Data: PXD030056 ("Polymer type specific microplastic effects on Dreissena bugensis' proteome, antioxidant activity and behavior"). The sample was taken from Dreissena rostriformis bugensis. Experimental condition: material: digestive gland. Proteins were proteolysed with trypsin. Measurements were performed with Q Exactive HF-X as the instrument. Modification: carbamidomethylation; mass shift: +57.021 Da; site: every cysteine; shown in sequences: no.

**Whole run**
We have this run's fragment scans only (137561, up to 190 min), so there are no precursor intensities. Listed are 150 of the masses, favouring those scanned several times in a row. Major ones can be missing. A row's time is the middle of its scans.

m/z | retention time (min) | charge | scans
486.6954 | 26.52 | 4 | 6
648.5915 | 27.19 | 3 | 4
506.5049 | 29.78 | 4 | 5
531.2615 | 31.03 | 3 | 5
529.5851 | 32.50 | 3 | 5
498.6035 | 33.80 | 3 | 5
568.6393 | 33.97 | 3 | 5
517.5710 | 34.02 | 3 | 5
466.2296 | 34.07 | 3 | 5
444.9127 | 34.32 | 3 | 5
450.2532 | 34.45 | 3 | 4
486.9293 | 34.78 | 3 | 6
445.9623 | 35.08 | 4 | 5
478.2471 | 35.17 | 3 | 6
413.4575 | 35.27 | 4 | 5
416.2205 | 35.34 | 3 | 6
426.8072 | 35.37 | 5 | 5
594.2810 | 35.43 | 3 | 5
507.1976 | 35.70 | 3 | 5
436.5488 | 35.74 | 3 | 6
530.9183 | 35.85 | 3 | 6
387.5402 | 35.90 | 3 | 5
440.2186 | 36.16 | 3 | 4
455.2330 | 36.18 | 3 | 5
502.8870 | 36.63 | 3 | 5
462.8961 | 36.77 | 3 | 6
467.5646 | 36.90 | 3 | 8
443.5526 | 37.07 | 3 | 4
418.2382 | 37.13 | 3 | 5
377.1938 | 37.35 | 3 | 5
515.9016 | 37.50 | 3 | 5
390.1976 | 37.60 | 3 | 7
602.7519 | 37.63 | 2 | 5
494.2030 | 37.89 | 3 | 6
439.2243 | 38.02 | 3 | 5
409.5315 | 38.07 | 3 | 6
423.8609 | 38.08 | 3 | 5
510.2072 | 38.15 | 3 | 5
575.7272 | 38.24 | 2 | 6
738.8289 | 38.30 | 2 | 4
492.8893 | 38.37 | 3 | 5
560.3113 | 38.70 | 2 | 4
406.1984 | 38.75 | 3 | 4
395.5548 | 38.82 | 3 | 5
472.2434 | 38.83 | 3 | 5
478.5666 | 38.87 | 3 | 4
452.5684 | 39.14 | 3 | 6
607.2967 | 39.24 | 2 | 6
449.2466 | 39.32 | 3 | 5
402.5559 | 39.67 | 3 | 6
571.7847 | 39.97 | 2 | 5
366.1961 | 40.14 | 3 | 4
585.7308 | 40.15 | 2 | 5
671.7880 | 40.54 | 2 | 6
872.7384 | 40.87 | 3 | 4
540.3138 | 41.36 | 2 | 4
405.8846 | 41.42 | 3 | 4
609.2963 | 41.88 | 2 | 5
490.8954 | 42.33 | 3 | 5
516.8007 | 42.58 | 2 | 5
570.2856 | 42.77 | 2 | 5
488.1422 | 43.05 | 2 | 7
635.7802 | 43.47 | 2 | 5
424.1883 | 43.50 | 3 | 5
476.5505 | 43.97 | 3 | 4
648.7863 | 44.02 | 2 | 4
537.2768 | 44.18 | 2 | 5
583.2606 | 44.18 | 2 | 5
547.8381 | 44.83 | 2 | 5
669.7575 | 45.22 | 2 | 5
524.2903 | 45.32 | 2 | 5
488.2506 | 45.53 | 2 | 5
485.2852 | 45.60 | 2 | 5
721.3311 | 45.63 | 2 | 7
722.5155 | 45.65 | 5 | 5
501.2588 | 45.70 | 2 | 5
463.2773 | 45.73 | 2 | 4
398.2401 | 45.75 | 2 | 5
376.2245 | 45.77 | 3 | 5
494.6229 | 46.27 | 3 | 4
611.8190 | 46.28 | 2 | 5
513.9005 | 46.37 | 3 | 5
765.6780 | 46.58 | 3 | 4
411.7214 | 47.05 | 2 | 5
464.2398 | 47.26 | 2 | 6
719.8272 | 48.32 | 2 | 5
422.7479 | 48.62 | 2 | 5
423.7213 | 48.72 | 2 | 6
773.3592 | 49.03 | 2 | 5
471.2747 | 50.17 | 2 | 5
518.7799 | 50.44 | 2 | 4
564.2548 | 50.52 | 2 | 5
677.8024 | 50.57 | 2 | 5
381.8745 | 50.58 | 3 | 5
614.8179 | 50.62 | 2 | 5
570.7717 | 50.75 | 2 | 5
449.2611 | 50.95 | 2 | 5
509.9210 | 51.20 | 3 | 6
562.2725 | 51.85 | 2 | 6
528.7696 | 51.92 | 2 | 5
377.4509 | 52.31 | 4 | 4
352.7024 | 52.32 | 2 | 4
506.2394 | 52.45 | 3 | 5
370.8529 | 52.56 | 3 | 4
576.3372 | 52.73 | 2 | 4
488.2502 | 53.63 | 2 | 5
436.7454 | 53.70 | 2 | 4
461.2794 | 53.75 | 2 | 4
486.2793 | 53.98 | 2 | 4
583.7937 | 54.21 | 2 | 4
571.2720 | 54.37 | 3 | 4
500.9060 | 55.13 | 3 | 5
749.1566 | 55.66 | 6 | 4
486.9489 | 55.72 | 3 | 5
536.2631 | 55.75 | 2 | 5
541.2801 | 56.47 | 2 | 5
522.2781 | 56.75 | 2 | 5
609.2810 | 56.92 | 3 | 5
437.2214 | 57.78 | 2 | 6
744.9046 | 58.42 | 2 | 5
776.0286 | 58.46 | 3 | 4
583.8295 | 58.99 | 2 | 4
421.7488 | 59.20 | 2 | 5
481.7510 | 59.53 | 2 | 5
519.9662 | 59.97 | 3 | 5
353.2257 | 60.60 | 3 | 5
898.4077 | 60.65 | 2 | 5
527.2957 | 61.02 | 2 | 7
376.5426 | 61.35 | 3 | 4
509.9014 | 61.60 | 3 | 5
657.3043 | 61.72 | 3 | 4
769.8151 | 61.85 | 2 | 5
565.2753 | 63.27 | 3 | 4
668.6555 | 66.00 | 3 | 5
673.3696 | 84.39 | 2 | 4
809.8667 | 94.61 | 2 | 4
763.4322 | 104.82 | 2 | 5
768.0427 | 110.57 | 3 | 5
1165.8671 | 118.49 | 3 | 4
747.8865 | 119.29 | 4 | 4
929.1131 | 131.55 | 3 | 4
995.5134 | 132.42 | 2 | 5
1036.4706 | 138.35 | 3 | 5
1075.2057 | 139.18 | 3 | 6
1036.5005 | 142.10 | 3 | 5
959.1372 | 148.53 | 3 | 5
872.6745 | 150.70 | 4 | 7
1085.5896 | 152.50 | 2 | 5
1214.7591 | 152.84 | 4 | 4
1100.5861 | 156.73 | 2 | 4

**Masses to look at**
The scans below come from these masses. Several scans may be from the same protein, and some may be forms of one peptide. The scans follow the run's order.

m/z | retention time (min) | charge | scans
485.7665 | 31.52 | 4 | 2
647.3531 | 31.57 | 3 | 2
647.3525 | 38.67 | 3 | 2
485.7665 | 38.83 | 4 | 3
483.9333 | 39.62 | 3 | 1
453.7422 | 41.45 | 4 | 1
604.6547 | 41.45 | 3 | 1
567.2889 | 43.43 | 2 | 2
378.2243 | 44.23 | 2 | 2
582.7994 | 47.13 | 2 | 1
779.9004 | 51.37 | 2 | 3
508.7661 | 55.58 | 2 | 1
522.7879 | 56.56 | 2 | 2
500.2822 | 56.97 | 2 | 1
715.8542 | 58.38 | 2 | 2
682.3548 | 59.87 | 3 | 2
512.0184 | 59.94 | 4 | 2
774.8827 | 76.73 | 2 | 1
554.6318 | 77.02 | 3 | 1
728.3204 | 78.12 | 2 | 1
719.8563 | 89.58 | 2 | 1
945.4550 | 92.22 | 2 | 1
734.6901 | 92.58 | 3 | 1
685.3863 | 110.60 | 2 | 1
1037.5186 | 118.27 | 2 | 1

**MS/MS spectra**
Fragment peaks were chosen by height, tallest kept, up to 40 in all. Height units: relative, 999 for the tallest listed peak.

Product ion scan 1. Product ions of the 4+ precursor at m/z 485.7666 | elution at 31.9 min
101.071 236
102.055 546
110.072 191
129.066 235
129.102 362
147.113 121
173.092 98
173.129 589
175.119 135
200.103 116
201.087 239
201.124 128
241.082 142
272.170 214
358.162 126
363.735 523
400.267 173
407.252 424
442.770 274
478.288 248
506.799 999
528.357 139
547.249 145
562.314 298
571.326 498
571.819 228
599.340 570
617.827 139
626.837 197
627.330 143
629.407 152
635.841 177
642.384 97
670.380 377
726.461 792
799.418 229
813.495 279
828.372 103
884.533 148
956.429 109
Candidates:
  KLDEIAEEAAASP(ox)AKKPR (prob. 35%)
Annotated peaks: 175.12 = y1, 272.17 = y2, 400.27 = y3, 528.36 = y4, 506.80 = y10 2+, 571.33 = y11 2+, 635.84 = y12 2+, 599.34 = b5, 670.38 = b6, 799.42 = b7, 562.31 = y11-H2O 2+, 626.84 = y12-H2O 2+, 627.33 = y12-NH3 2+, 642.38 = a6, 358.16 = int. LDE, 102.06 = immonium E

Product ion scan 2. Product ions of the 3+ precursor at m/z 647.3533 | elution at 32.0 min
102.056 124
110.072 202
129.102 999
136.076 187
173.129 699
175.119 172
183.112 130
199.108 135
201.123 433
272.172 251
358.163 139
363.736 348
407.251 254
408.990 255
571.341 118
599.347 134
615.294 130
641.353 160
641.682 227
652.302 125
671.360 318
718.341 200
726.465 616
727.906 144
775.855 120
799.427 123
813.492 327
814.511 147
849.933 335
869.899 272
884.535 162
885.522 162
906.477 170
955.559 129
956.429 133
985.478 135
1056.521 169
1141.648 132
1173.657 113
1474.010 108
Candidates:
  KLDEIAEEAAASP(ox)AKKPR (prob. 35%)
Annotated peaks: 175.12 = y1, 272.17 = y2, 1141.65 = y11, 671.36 = y13 2+, 727.91 = y14 2+, 849.93 = y16 2+, 906.48 = y17 2+, 599.35 = b5, 799.43 = b7, 641.35 = p-H2O 3+, 641.68 = p-NH3 3+, 358.16 = int. LDE, 102.06 = immonium E

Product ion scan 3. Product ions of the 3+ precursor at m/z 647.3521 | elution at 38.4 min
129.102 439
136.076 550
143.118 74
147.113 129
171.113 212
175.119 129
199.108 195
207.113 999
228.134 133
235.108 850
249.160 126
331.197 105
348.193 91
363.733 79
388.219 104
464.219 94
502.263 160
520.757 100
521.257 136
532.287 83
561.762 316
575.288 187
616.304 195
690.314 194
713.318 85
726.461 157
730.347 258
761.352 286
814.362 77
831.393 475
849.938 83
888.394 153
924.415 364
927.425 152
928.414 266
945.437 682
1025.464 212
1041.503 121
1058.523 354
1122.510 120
Candidates:
  KLDEIAEEAAASP(ox)AKKPR (prob. 15%)
  KLDEIAEEAAASPAKKP(ox)R (prob. 15%)
The peaks do not settle the modification site.
Annotated peaks (first sequence): 175.12 = y1, 849.94 = y16 2+

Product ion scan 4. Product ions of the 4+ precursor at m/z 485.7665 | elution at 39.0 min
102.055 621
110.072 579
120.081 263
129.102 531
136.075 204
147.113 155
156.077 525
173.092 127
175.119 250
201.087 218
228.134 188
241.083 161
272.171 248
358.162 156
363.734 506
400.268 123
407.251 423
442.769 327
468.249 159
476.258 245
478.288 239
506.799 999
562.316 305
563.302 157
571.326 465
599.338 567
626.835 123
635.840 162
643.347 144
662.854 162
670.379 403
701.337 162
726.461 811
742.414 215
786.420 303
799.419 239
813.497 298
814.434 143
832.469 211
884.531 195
Candidates:
  KLDEIAEEAAASP(ox)AKKPR (prob. 35%)
Annotated peaks: 175.12 = y1, 272.17 = y2, 400.27 = y3, 506.80 = y10 2+, 571.33 = y11 2+, 635.84 = y12 2+, 599.34 = b5, 670.38 = b6, 799.42 = b7, 562.32 = y11-H2O 2+, 626.84 = y12-H2O 2+, 468.25 = b4-H2O, 358.16 = int. LDE, 102.06 = immonium E

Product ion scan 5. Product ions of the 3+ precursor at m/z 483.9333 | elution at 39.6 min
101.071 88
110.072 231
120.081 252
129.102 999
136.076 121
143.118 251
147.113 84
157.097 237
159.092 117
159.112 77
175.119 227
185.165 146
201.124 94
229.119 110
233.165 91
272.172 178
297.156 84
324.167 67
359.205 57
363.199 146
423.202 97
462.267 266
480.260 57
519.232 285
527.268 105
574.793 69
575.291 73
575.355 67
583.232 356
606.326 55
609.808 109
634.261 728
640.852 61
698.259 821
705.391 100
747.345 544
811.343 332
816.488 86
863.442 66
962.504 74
Candidates:
  VLHHVCQIVSTR via the M+1 peak (prob. 95%)
Annotated peaks: 175.12 = y1, 363.20 = y3, 462.27 = y4, 575.36 = y5, 863.44 = y7, 962.50 = y8, 609.81 = y10-H2O 2+, 185.17 = a2, 101.07 = immonium Q, 110.07 = immonium H

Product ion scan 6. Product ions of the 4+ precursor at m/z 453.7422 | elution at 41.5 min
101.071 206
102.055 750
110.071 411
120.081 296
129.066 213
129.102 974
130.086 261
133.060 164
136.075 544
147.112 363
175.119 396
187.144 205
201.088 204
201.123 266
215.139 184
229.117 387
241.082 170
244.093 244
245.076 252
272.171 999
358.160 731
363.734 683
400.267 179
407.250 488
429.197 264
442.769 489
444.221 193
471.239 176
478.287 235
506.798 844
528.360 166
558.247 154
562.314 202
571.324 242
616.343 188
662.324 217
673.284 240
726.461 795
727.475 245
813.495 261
Candidates:
  LDEIAEEAAASP(ox)AKKPR (prob. 65%)
Annotated peaks: 175.12 = y1, 272.17 = y2, 400.27 = y3, 528.36 = y4, 506.80 = y10 2+, 571.32 = y11 2+, 229.12 = b2, 358.16 = b3, 471.24 = b4, 562.31 = y11-H2O 2+, 201.12 = a2, 429.20 = int. DEIA, 102.06 = immonium E

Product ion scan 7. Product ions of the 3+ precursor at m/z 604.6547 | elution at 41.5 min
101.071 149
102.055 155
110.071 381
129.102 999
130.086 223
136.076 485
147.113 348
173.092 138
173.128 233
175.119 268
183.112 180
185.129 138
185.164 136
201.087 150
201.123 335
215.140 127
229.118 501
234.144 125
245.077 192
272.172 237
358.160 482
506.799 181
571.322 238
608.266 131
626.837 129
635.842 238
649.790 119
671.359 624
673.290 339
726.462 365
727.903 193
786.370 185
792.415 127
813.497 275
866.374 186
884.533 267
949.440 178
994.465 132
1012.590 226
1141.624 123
Candidates:
  LDEIAEEAAASP(ox)AKKPR (prob. 65%)
Annotated peaks: 175.12 = y1, 272.17 = y2, 1012.59 = y10, 506.80 = y10 2+, 1141.62 = y11, 571.32 = y11 2+, 635.84 = y12 2+, 671.36 = y13 2+, 727.90 = y14 2+, 792.42 = y15 2+, 229.12 = b2, 358.16 = b3, 626.84 = y12-H2O 2+, 201.12 = a2, 102.06 = immonium E

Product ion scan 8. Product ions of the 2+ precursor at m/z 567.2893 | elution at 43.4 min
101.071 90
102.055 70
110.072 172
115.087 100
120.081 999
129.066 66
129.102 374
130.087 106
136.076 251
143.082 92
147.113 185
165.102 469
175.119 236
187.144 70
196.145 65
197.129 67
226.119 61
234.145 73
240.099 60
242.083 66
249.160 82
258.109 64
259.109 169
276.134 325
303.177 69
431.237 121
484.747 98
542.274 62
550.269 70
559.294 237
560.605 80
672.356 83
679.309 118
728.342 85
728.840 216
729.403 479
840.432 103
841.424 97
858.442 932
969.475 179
Candidates:
  FQEGLQQQR (prob. 99%)
Annotated peaks: 175.12 = y1, 303.18 = y2, 431.24 = y3, 559.29 = y4, 729.40 = y6, 858.44 = y7, 276.13 = b2, 840.43 = y7-H2O, 969.48 = y8-NH3, 484.75 = y8-H2O 2+, 259.11 = b2-NH3, 240.10 = int. QE-H2O, 258.11 = int. QE, 101.07 = immonium Q, 102.06 = immonium E, 120.08 = immonium F

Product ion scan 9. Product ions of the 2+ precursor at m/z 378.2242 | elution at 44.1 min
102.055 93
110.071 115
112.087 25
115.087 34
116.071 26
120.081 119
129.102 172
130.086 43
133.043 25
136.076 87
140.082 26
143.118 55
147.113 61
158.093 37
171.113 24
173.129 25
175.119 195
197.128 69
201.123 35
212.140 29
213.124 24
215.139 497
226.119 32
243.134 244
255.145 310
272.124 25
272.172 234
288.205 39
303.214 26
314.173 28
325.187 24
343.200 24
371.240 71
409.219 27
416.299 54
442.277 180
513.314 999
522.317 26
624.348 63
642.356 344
Candidates:
  LEAAVPR (prob. 99%)
Annotated peaks: 175.12 = y1, 272.17 = y2, 371.24 = y3, 442.28 = y4, 513.31 = y5, 642.36 = y6, 243.13 = b2, 314.17 = b3, 158.09 = y1-NH3, 255.15 = y2-NH3, 624.35 = y6-H2O, 215.14 = a2, 143.12 = int. AV-CO, 171.11 = int. AV, 197.13 = int. VP, 272.12 = int. EAA, 102.06 = immonium E, 112.09 = immonium R-NH3

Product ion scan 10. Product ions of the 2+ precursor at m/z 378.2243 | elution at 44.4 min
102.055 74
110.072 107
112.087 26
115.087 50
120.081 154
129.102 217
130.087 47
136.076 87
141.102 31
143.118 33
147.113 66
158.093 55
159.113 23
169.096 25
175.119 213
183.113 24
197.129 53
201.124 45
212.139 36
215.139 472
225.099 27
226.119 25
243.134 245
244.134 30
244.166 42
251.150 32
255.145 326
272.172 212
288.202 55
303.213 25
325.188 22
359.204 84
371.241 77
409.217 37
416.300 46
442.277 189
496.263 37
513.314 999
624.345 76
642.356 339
Same precursor as scan 9 and at about the same time. Recurring here: that scan's b2, y1, y2, y3, y4, y5 and y6.
Candidates:
  LEAAVPR (prob. 99%)
Annotated peaks: 175.12 = y1, 272.17 = y2, 371.24 = y3, 442.28 = y4, 513.31 = y5, 642.36 = y6, 243.13 = b2, 158.09 = y1-NH3, 255.15 = y2-NH3, 624.35 = y6-H2O, 215.14 = a2, 197.13 = int. VP, 102.06 = immonium E, 112.09 = immonium R-NH3

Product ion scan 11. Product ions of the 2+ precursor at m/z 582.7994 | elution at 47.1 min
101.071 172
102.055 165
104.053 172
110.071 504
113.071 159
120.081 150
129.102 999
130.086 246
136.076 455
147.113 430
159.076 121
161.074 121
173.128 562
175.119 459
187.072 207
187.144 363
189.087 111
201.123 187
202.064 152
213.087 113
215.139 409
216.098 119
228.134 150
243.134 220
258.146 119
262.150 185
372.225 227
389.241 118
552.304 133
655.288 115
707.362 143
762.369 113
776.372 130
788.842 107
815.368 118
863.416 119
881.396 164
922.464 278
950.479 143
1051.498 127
Candidates:
  IENQQYLEK (prob. 98%)
Annotated peaks: 147.11 = y1, 389.24 = y3, 552.30 = y4, 922.46 = y7, 1051.50 = y8, 243.13 = b2, 129.10 = y1-H2O, 130.09 = y1-NH3, 258.15 = y2-H2O, 215.14 = a2, 101.07 = immonium Q, 102.06 = immonium E, 136.08 = immonium Y

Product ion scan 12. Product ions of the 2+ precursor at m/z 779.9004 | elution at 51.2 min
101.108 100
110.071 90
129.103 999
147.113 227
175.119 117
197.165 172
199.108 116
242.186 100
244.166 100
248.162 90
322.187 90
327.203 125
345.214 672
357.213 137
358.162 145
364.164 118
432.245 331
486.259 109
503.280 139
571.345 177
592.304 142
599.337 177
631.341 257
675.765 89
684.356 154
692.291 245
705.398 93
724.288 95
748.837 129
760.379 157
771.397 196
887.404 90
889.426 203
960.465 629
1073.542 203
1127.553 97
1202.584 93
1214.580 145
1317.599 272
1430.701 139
Candidates:
  KLDEIAEEAAASP(ox)AK (prob. 70%)
Annotated peaks: 147.11 = y1, 631.34 = y7, 760.38 = y8, 889.43 = y9, 960.47 = y10, 1073.54 = y11, 1202.58 = y12, 1317.60 = y13, 1430.70 = y14, 242.19 = b2, 357.21 = b3, 486.26 = b4, 599.34 = b5, 129.10 = y1-H2O, 101.11 = a1, 571.35 = a5, 771.40 = p-NH3 2+, 358.16 = int. LDE

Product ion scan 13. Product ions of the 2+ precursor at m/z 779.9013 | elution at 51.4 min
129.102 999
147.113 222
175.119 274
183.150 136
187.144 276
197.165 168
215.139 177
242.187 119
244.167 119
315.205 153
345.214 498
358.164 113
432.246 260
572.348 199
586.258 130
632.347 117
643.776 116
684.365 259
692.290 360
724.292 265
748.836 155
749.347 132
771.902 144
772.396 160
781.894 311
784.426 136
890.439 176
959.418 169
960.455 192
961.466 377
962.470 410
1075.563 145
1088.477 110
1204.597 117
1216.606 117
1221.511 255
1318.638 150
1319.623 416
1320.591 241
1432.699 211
Candidates: unassigned

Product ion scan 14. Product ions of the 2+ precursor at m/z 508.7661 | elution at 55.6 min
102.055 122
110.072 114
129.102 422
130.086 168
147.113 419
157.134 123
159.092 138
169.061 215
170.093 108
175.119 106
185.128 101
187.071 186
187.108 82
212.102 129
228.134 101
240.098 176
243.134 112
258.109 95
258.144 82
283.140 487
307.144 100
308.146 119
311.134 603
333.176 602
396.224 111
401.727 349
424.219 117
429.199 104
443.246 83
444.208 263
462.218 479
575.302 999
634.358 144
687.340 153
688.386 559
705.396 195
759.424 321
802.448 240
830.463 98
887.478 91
Candidates:
  EGAALLEGEK (prob. 99%)
Annotated peaks: 147.11 = y1, 333.18 = y3, 462.22 = y4, 575.30 = y5, 688.39 = y6, 759.42 = y7, 830.46 = y8, 887.48 = y9, 187.07 = b2, 258.11 = b3, 129.10 = y1-H2O, 130.09 = y1-NH3, 258.14 = y2-H2O, 444.21 = y4-H2O, 169.06 = b2-H2O, 240.10 = b3-H2O, 311.13 = b4-H2O, 424.22 = b5-H2O, 102.06 = a1, 157.13 = int. AL-CO, 185.13 = int. AL, 243.13 = int. LE, 429.20 = int. LEGE

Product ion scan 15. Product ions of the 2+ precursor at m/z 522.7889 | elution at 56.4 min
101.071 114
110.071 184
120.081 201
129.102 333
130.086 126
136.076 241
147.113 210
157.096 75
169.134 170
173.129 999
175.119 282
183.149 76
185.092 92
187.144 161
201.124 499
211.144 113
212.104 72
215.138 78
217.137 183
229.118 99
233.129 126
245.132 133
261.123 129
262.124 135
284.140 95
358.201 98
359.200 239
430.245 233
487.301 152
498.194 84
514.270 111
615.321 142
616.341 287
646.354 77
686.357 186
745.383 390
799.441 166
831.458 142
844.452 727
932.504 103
Candidates:
  TVVEEAIQR (prob. 99%)
Annotated peaks: 175.12 = y1, 487.30 = y4, 616.34 = y5, 745.38 = y6, 844.45 = y7, 201.12 = b2, 173.13 = a2, 514.27 = p-NH3 2+, 229.12 = int. VE, 101.07 = immonium Q

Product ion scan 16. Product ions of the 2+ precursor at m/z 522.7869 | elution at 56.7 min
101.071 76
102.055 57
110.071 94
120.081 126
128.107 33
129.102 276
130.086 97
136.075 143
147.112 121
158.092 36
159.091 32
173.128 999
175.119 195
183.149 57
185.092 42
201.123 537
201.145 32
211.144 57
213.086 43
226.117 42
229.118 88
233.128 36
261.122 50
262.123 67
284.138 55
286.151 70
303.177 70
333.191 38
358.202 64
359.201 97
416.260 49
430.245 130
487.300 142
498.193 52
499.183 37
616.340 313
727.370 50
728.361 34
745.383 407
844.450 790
Same precursor as scan 15 and at about the same time. Shared peaks include that scan's b2, y1, y4, y5, y6 and y7.
Candidates:
  TVVEEAIQR (prob. 99%)
Annotated peaks: 175.12 = y1, 303.18 = y2, 416.26 = y3, 487.30 = y4, 616.34 = y5, 745.38 = y6, 844.45 = y7, 201.12 = b2, 158.09 = y1-NH3, 286.15 = y2-NH3, 727.37 = y6-H2O, 728.36 = y6-NH3, 173.13 = a2, 229.12 = int. VE, 101.07 = immonium Q, 102.06 = immonium E

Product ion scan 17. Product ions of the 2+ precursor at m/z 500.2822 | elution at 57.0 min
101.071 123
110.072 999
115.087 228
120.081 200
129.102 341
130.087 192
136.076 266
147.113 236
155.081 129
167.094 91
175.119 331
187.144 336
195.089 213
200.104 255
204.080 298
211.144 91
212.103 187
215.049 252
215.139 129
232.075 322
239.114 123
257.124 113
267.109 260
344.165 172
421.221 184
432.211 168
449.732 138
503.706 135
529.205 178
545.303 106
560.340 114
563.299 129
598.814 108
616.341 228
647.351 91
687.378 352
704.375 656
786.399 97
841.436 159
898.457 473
Candidates:
  GAALAAAVAER (prob. 99%)
Annotated peaks: 175.12 = y1, 545.30 = y5, 616.34 = y6, 687.38 = y7, 200.10 = b3, 101.07 = a2

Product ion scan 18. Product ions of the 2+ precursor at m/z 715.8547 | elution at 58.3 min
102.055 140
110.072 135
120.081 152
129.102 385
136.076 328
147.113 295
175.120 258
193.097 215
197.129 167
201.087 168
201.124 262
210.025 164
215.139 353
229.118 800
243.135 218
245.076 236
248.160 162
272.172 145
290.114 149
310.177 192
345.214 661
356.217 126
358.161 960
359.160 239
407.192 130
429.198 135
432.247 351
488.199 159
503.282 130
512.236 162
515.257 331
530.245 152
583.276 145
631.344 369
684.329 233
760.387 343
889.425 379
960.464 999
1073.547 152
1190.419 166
Candidates:
  LDEIAEEAAASP(ox)AK (prob. 70%)
Annotated peaks: 147.11 = y1, 631.34 = y7, 760.39 = y8, 889.43 = y9, 960.46 = y10, 1073.55 = y11, 229.12 = b2, 358.16 = b3, 129.10 = y1-H2O, 201.12 = a2, 201.09 = int. AE, 215.14 = int. EI-CO, 243.14 = int. EI, 245.08 = int. DE, 429.20 = int. DEIA, 102.06 = immonium E

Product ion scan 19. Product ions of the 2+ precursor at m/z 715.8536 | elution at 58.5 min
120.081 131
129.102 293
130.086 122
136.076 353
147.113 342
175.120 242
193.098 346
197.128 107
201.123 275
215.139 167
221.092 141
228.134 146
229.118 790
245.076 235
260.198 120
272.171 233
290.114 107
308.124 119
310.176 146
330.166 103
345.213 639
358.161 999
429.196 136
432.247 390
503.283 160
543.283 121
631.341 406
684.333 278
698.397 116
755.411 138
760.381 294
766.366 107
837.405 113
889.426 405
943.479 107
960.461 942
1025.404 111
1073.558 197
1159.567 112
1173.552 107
Candidates:
  LDEIAEEAAASP(ox)AK (prob. 70%)
Annotated peaks: 147.11 = y1, 631.34 = y7, 760.38 = y8, 889.43 = y9, 960.46 = y10, 229.12 = b2, 358.16 = b3, 129.10 = y1-H2O, 130.09 = y1-NH3, 201.12 = a2, 330.17 = a3, 245.08 = int. DE, 429.20 = int. DEIA

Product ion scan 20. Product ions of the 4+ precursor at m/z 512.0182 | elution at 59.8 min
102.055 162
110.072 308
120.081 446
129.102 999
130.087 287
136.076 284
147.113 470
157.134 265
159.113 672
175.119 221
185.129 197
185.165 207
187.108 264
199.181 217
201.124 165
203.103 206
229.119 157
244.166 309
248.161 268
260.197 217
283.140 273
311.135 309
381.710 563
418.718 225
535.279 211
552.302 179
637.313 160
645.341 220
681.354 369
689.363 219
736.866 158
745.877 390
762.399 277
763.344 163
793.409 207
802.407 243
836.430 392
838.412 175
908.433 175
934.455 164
Candidates:
  EGAALLEGEKLGDTRQETK (prob. 90%)
Annotated peaks: 147.11 = y1, 248.16 = y2, 762.40 = y6, 381.71 = y6 2+, 934.46 = y8, 681.35 = y12 2+, 745.88 = y13 2+, 802.41 = y14 2+, 535.28 = y14 3+, 129.10 = y1-H2O, 130.09 = y1-NH3, 736.87 = y13-H2O 2+, 793.41 = y14-H2O 2+, 311.14 = b4-H2O, 102.06 = a1

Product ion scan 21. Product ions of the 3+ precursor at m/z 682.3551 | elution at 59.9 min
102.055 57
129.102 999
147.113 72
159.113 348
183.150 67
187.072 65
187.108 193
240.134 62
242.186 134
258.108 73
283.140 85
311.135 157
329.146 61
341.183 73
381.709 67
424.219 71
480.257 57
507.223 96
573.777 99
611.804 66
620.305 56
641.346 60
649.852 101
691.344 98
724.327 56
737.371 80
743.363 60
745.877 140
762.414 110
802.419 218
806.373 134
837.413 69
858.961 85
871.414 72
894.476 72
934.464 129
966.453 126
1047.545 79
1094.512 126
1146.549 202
Same neutral mass as scan 20, in a different charge state and at about the same time. Shared peaks include that scan's y1, y6, y6 2+, y8, y13 2+ and y14 2+.
Candidates:
  EGAALLEGEKLGDTRQETK (prob. 99%)
Annotated peaks: 147.11 = y1, 762.41 = y6, 381.71 = y6 2+, 934.46 = y8, 1047.55 = y9, 745.88 = y13 2+, 802.42 = y14 2+, 858.96 = y15 2+, 894.48 = y16 2+, 187.07 = b2, 258.11 = b3, 329.15 = b4, 129.10 = y1-H2O, 311.14 = b4-H2O, 424.22 = b5-H2O, 102.06 = a1

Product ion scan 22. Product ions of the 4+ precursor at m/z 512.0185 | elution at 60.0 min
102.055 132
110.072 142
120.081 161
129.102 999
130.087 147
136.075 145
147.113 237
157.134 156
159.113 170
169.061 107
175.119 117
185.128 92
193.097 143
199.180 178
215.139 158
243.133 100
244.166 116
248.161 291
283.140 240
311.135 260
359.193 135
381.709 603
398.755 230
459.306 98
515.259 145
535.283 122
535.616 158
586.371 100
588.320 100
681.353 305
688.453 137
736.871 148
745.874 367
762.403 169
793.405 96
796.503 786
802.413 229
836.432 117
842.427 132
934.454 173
The same precursor as scan 20 and at about the same time. The peaks in common include scan 20's y2, y6, y6 2+, y8, y12 2+, y13 2+, y14 2+ and y14 3+.
Candidates:
  EGAALLEGEKLGDTRQETK (prob. 90%)
Annotated peaks: 147.11 = y1, 248.16 = y2, 762.40 = y6, 381.71 = y6 2+, 934.45 = y8, 588.32 = y10 2+, 681.35 = y12 2+, 745.87 = y13 2+, 802.41 = y14 2+, 535.28 = y14 3+, 129.10 = y1-H2O, 130.09 = y1-NH3, 359.19 = y3-H2O, 736.87 = y13-H2O 2+, 793.41 = y14-H2O 2+, 169.06 = b2-H2O, 311.14 = b4-H2O, 102.06 = a1, 157.13 = int. AL-CO, 185.13 = int. AL, 215.14 = int. LE-CO, 243.13 = int. LE, 515.26 = int. TRQE, 535.62 = y14 3+ isotope

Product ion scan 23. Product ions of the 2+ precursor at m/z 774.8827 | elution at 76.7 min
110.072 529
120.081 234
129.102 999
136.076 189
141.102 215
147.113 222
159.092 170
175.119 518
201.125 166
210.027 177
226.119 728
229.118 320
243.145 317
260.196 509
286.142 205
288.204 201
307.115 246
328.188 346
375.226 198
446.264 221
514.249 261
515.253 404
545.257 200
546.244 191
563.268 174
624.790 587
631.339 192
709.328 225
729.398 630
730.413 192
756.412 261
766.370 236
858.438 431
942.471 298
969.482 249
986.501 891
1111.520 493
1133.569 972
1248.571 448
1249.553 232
Against scan 8, this peptide measures about 415.19 Da heavier. The peaks in common include that scan's y1, y6 and y7.
Candidates:
  (ac)-MNKFQEGLQQQR (prob. 99%)
Annotated peaks: 175.12 = y1, 729.40 = y6, 858.44 = y7, 986.50 = y8, 1133.57 = y9, 631.34 = y10 2+, 563.27 = b4, 969.48 = y8-NH3, 545.26 = b4-H2O, 546.24 = b4-NH3, 766.37 = p-NH3 2+, 120.08 = immonium F

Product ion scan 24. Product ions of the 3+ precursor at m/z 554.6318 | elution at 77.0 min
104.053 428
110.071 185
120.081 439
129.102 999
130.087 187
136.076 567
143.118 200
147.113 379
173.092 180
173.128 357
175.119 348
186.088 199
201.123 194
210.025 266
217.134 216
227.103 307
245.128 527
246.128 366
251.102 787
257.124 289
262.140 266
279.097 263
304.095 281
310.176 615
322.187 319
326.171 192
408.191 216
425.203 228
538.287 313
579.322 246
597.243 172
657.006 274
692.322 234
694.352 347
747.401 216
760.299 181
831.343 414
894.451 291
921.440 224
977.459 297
Candidates:
  VAKN(deam)EVGVAVDGALYR (prob. 50%)
Annotated peaks: 175.12 = y1, 579.32 = y5, 694.35 = y6, 143.12 = a2, 136.08 = immonium Y

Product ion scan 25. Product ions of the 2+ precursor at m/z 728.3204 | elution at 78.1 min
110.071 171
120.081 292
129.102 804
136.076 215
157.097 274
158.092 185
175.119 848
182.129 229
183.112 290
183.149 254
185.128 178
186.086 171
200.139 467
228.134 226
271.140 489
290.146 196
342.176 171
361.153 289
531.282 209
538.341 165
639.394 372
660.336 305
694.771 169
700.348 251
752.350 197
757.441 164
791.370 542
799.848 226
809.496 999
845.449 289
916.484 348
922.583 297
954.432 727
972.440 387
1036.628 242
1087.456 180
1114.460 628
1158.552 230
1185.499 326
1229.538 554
Candidates:
  GVNACYMEQLDR (prob. 99%)
Annotated peaks: 175.12 = y1, 290.15 = y2, 531.28 = y4, 660.34 = y5, 791.37 = y6, 954.43 = y7, 1114.46 = y8, 1185.50 = y9, 157.10 = b2, 271.14 = b3, 342.18 = b4, 158.09 = y1-NH3, 129.10 = a2, 186.09 = int. NA, 136.08 = immonium Y

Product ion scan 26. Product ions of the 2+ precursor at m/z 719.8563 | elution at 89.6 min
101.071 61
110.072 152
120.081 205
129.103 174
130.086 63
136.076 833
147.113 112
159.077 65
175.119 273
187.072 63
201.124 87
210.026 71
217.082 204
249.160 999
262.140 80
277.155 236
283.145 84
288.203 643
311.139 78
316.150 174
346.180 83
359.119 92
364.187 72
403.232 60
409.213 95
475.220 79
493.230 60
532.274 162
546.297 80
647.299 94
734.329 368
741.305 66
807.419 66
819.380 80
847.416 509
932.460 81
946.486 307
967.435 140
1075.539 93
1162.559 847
Candidates:
  YISEVLSDEDIR (prob. 99%)
Annotated peaks: 175.12 = y1, 288.20 = y2, 403.23 = y3, 532.27 = y4, 647.30 = y5, 734.33 = y6, 847.42 = y7, 946.49 = y8, 1162.56 = y10, 277.16 = b2, 364.19 = b3, 493.23 = b4, 346.18 = b3-H2O, 475.22 = b4-H2O, 249.16 = a2, 201.12 = int. IS, 217.08 = int. SE, 316.15 = int. SEV, 136.08 = immonium Y

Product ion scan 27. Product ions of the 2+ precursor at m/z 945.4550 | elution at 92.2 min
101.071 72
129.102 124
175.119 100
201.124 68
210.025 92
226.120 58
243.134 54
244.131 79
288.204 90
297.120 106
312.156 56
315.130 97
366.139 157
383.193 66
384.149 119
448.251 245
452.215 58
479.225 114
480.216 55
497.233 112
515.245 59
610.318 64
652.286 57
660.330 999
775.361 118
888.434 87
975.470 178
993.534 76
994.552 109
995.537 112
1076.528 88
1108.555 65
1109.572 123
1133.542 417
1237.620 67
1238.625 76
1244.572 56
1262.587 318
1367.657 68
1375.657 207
Candidates:
  EGQSLLEGTSIDPDATTR (prob. 99%)
Annotated peaks: 175.12 = y1, 448.25 = y4, 660.33 = y6, 775.36 = y7, 888.43 = y8, 975.47 = y9, 1076.53 = y10, 1133.54 = y11, 1262.59 = y12, 1375.66 = y13, 315.13 = b3, 515.25 = b5, 1244.57 = y12-H2O, 297.12 = b3-H2O, 384.15 = b4-H2O, 497.23 = b5-H2O, 610.32 = b6-H2O, 201.12 = int. SL, 243.13 = int. LE, 101.07 = immonium Q

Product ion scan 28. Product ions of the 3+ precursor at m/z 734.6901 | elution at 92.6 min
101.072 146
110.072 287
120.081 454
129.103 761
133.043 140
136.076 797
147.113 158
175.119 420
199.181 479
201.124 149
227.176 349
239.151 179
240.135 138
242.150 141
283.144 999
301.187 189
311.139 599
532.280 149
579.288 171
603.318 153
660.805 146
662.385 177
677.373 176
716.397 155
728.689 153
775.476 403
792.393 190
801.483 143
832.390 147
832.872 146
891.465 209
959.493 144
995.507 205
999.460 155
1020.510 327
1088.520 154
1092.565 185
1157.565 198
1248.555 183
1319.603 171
Candidates:
  QKEEMGEVLHEVDFNQLR via the M+1 peak (prob. 85%)
Annotated peaks: 175.12 = y1, 677.37 = y5, 792.39 = y6, 891.47 = y7, 1020.51 = y8, 1157.57 = y9, 579.29 = y9 2+, 239.15 = b2-H2O, 240.14 = b2-NH3, 120.08 = b2-H2O 2+, 101.07 = a1, 728.69 = p-NH3 3+, 110.07 = immonium H

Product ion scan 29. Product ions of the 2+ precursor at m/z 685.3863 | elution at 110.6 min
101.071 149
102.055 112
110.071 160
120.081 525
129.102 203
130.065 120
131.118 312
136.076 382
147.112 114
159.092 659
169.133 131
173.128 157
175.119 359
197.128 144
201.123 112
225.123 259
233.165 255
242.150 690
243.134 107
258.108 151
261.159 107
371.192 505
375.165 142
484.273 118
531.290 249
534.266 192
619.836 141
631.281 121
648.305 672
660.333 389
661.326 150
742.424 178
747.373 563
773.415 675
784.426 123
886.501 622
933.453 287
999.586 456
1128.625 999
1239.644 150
Candidates:
  IQQ(deam)LLLENLER (prob. 99%)
Annotated peaks: 175.12 = y1, 531.29 = y4, 660.33 = y5, 773.42 = y6, 886.50 = y7, 999.59 = y8, 1128.63 = y9, 242.15 = b2, 371.19 = b3, 484.27 = b4, 1239.64 = y10-NH3, 619.84 = y10-H2O 2+, 225.12 = b2-NH3, 243.13 = int. Q(deam)L, 258.11 = int. QQ(deam), 101.07 = immonium Q, 102.06 = immonium E

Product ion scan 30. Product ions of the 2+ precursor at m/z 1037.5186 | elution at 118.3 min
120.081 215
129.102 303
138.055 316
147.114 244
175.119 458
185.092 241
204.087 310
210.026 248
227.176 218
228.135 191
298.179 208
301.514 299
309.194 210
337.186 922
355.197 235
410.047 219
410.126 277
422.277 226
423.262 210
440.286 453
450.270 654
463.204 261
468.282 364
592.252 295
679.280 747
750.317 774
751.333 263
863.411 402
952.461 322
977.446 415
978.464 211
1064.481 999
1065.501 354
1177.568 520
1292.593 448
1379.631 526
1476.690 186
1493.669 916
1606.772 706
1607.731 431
Candidates:
  IGPSILNSDLSNLASECQR (prob. 99%)
Annotated peaks: 175.12 = y1, 463.20 = y3, 592.25 = y4, 679.28 = y5, 750.32 = y6, 863.41 = y7, 977.45 = y8, 1064.48 = y9, 1177.57 = y10, 1292.59 = y11, 1379.63 = y12, 1493.67 = y13, 1606.77 = y14, 952.46 = y17 2+, 355.20 = b4, 468.28 = b5, 337.19 = b4-H2O, 450.27 = b5-H2O, 440.29 = a5, 185.09 = int. PS, 227.18 = int. IL, 228.14 = int. LN, 298.18 = int. PSI

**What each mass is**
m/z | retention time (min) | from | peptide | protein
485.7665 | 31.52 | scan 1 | KLDEIAEEAAASP(ox)AKKPR (only a guess) | Uncharacterized protein (A0A9D4HBB2), if the peptide is right
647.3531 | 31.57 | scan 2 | KLDEIAEEAAASP(ox)AKKPR (only a guess) | Uncharacterized protein (A0A9D4HBB2), if the peptide is right
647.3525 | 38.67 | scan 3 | KLDEIAEEAAASP(ox)AKKPR (only a guess) | Uncharacterized protein (A0A9D4HBB2), if the peptide is right
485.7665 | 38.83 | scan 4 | KLDEIAEEAAASP(ox)AKKPR (only a guess) | Uncharacterized protein (A0A9D4HBB2), if the peptide is right
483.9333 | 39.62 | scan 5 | VLHHVCQIVSTR via the M+1 peak | Phosphotransferase (A0A9D3YWT8)
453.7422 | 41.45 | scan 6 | LDEIAEEAAASP(ox)AKKPR (uncertain) | Uncharacterized protein (A0A9D4HBB2), if the peptide is right
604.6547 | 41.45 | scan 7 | LDEIAEEAAASP(ox)AKKPR (uncertain) | Uncharacterized protein (A0A9D4HBB2), if the peptide is right
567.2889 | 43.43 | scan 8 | FQEGLQQQR | Guanine nucleotide-binding protein subunit gamma (A0A9D4LYC2)
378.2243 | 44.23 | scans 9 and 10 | LEAAVPR | Guanine nucleotide-binding protein subunit gamma (A0A9D4LYC2)
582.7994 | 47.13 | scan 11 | IENQQYLEK | Cilia- and flagella-associated protein 263 (A0A9D3Y4L9)
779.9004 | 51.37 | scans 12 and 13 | KLDEIAEEAAASP(ox)AK (uncertain) | Uncharacterized protein (A0A9D4HBB2), if the peptide is right
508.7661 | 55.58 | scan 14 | EGAALLEGEK | Uncharacterized protein (A0A9D4HBB2)
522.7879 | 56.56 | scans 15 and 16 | TVVEEAIQR | Ribulose-phosphate 3-epimerase (A0A9D3YJF0)
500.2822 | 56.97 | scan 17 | GAALAAAVAER | Phosphotransferase (A0A9D3YWT8)
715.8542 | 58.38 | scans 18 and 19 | LDEIAEEAAASP(ox)AK (uncertain) | Uncharacterized protein (A0A9D4HBB2), if the peptide is right
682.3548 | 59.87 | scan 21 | EGAALLEGEKLGDTRQETK | Uncharacterized protein (A0A9D4HBB2)
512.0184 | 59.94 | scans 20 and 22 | EGAALLEGEKLGDTRQETK | Uncharacterized protein (A0A9D4HBB2)
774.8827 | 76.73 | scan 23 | (ac)-MNKFQEGLQQQR | Guanine nucleotide-binding protein subunit gamma (A0A9D4LYC2)
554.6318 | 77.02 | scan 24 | VAKN(deam)EVGVAVDGALYR (uncertain) | Phosphotransferase (A0A9D3YWT8), if the peptide is right
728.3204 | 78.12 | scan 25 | GVNACYMEQLDR | Phosphotransferase (A0A9D3YWT8)
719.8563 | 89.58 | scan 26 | YISEVLSDEDIR | Phosphotransferase (A0A9D3YWT8)
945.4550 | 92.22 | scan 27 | EGQSLLEGTSIDPDATTR | Uncharacterized protein (A0A9D4HBB2)
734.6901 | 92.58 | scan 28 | QKEEMGEVLHEVDFNQLR via the M+1 peak | Cilia- and flagella-associated protein 263 (A0A9D3Y4L9)
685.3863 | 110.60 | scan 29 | IQQ(deam)LLLENLER | Phosphotransferase (A0A9D3YWT8)
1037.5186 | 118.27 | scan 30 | IGPSILNSDLSNLASECQR | Ribulose-phosphate 3-epimerase (A0A9D3YJF0)

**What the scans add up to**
- Scans 5, 17, 25, 26 and 29: 5 peptides of Phosphotransferase (DPMN_066705, A0A9D3YWT8, Dreissena polymorpha). These scans cover residues 98-108, 292-303, 400-411, 434-445 and 511-521 of its 573 residues. Scan 24 may belong here too.
- Scans 8, 9, 10 and 23: 3 peptides of Guanine nucleotide-binding protein subunit gamma (DPMN_030536, A0A9D4LYC2, Dreissena polymorpha). These scans cover residues 7-18 and 26-32 of its 76 residues.
- Scans 11 and 28: 2 peptides of Cilia- and flagella-associated protein 263 (DPMN_193083, A0A9D3Y4L9, Dreissena polymorpha). These scans cover residues 216-242 of its 386 residues.
- Scans 14, 20, 21, 22 and 27: 3 peptides of Uncharacterized protein (DPMN_130614, A0A9D4HBB2, Dreissena polymorpha). These scans cover residues 38-55 and 90-108 of its 208 residues. Scans 1, 2, 3, 4, 6, 7, 12, 18 and 19 may belong here too.
- Scans 15, 16 and 30: 2 peptides of Ribulose-phosphate 3-epimerase (DPMN_075366, A0A9D3YJF0, Dreissena polymorpha). These scans cover residues 11-29 and 218-226 of its 231 residues.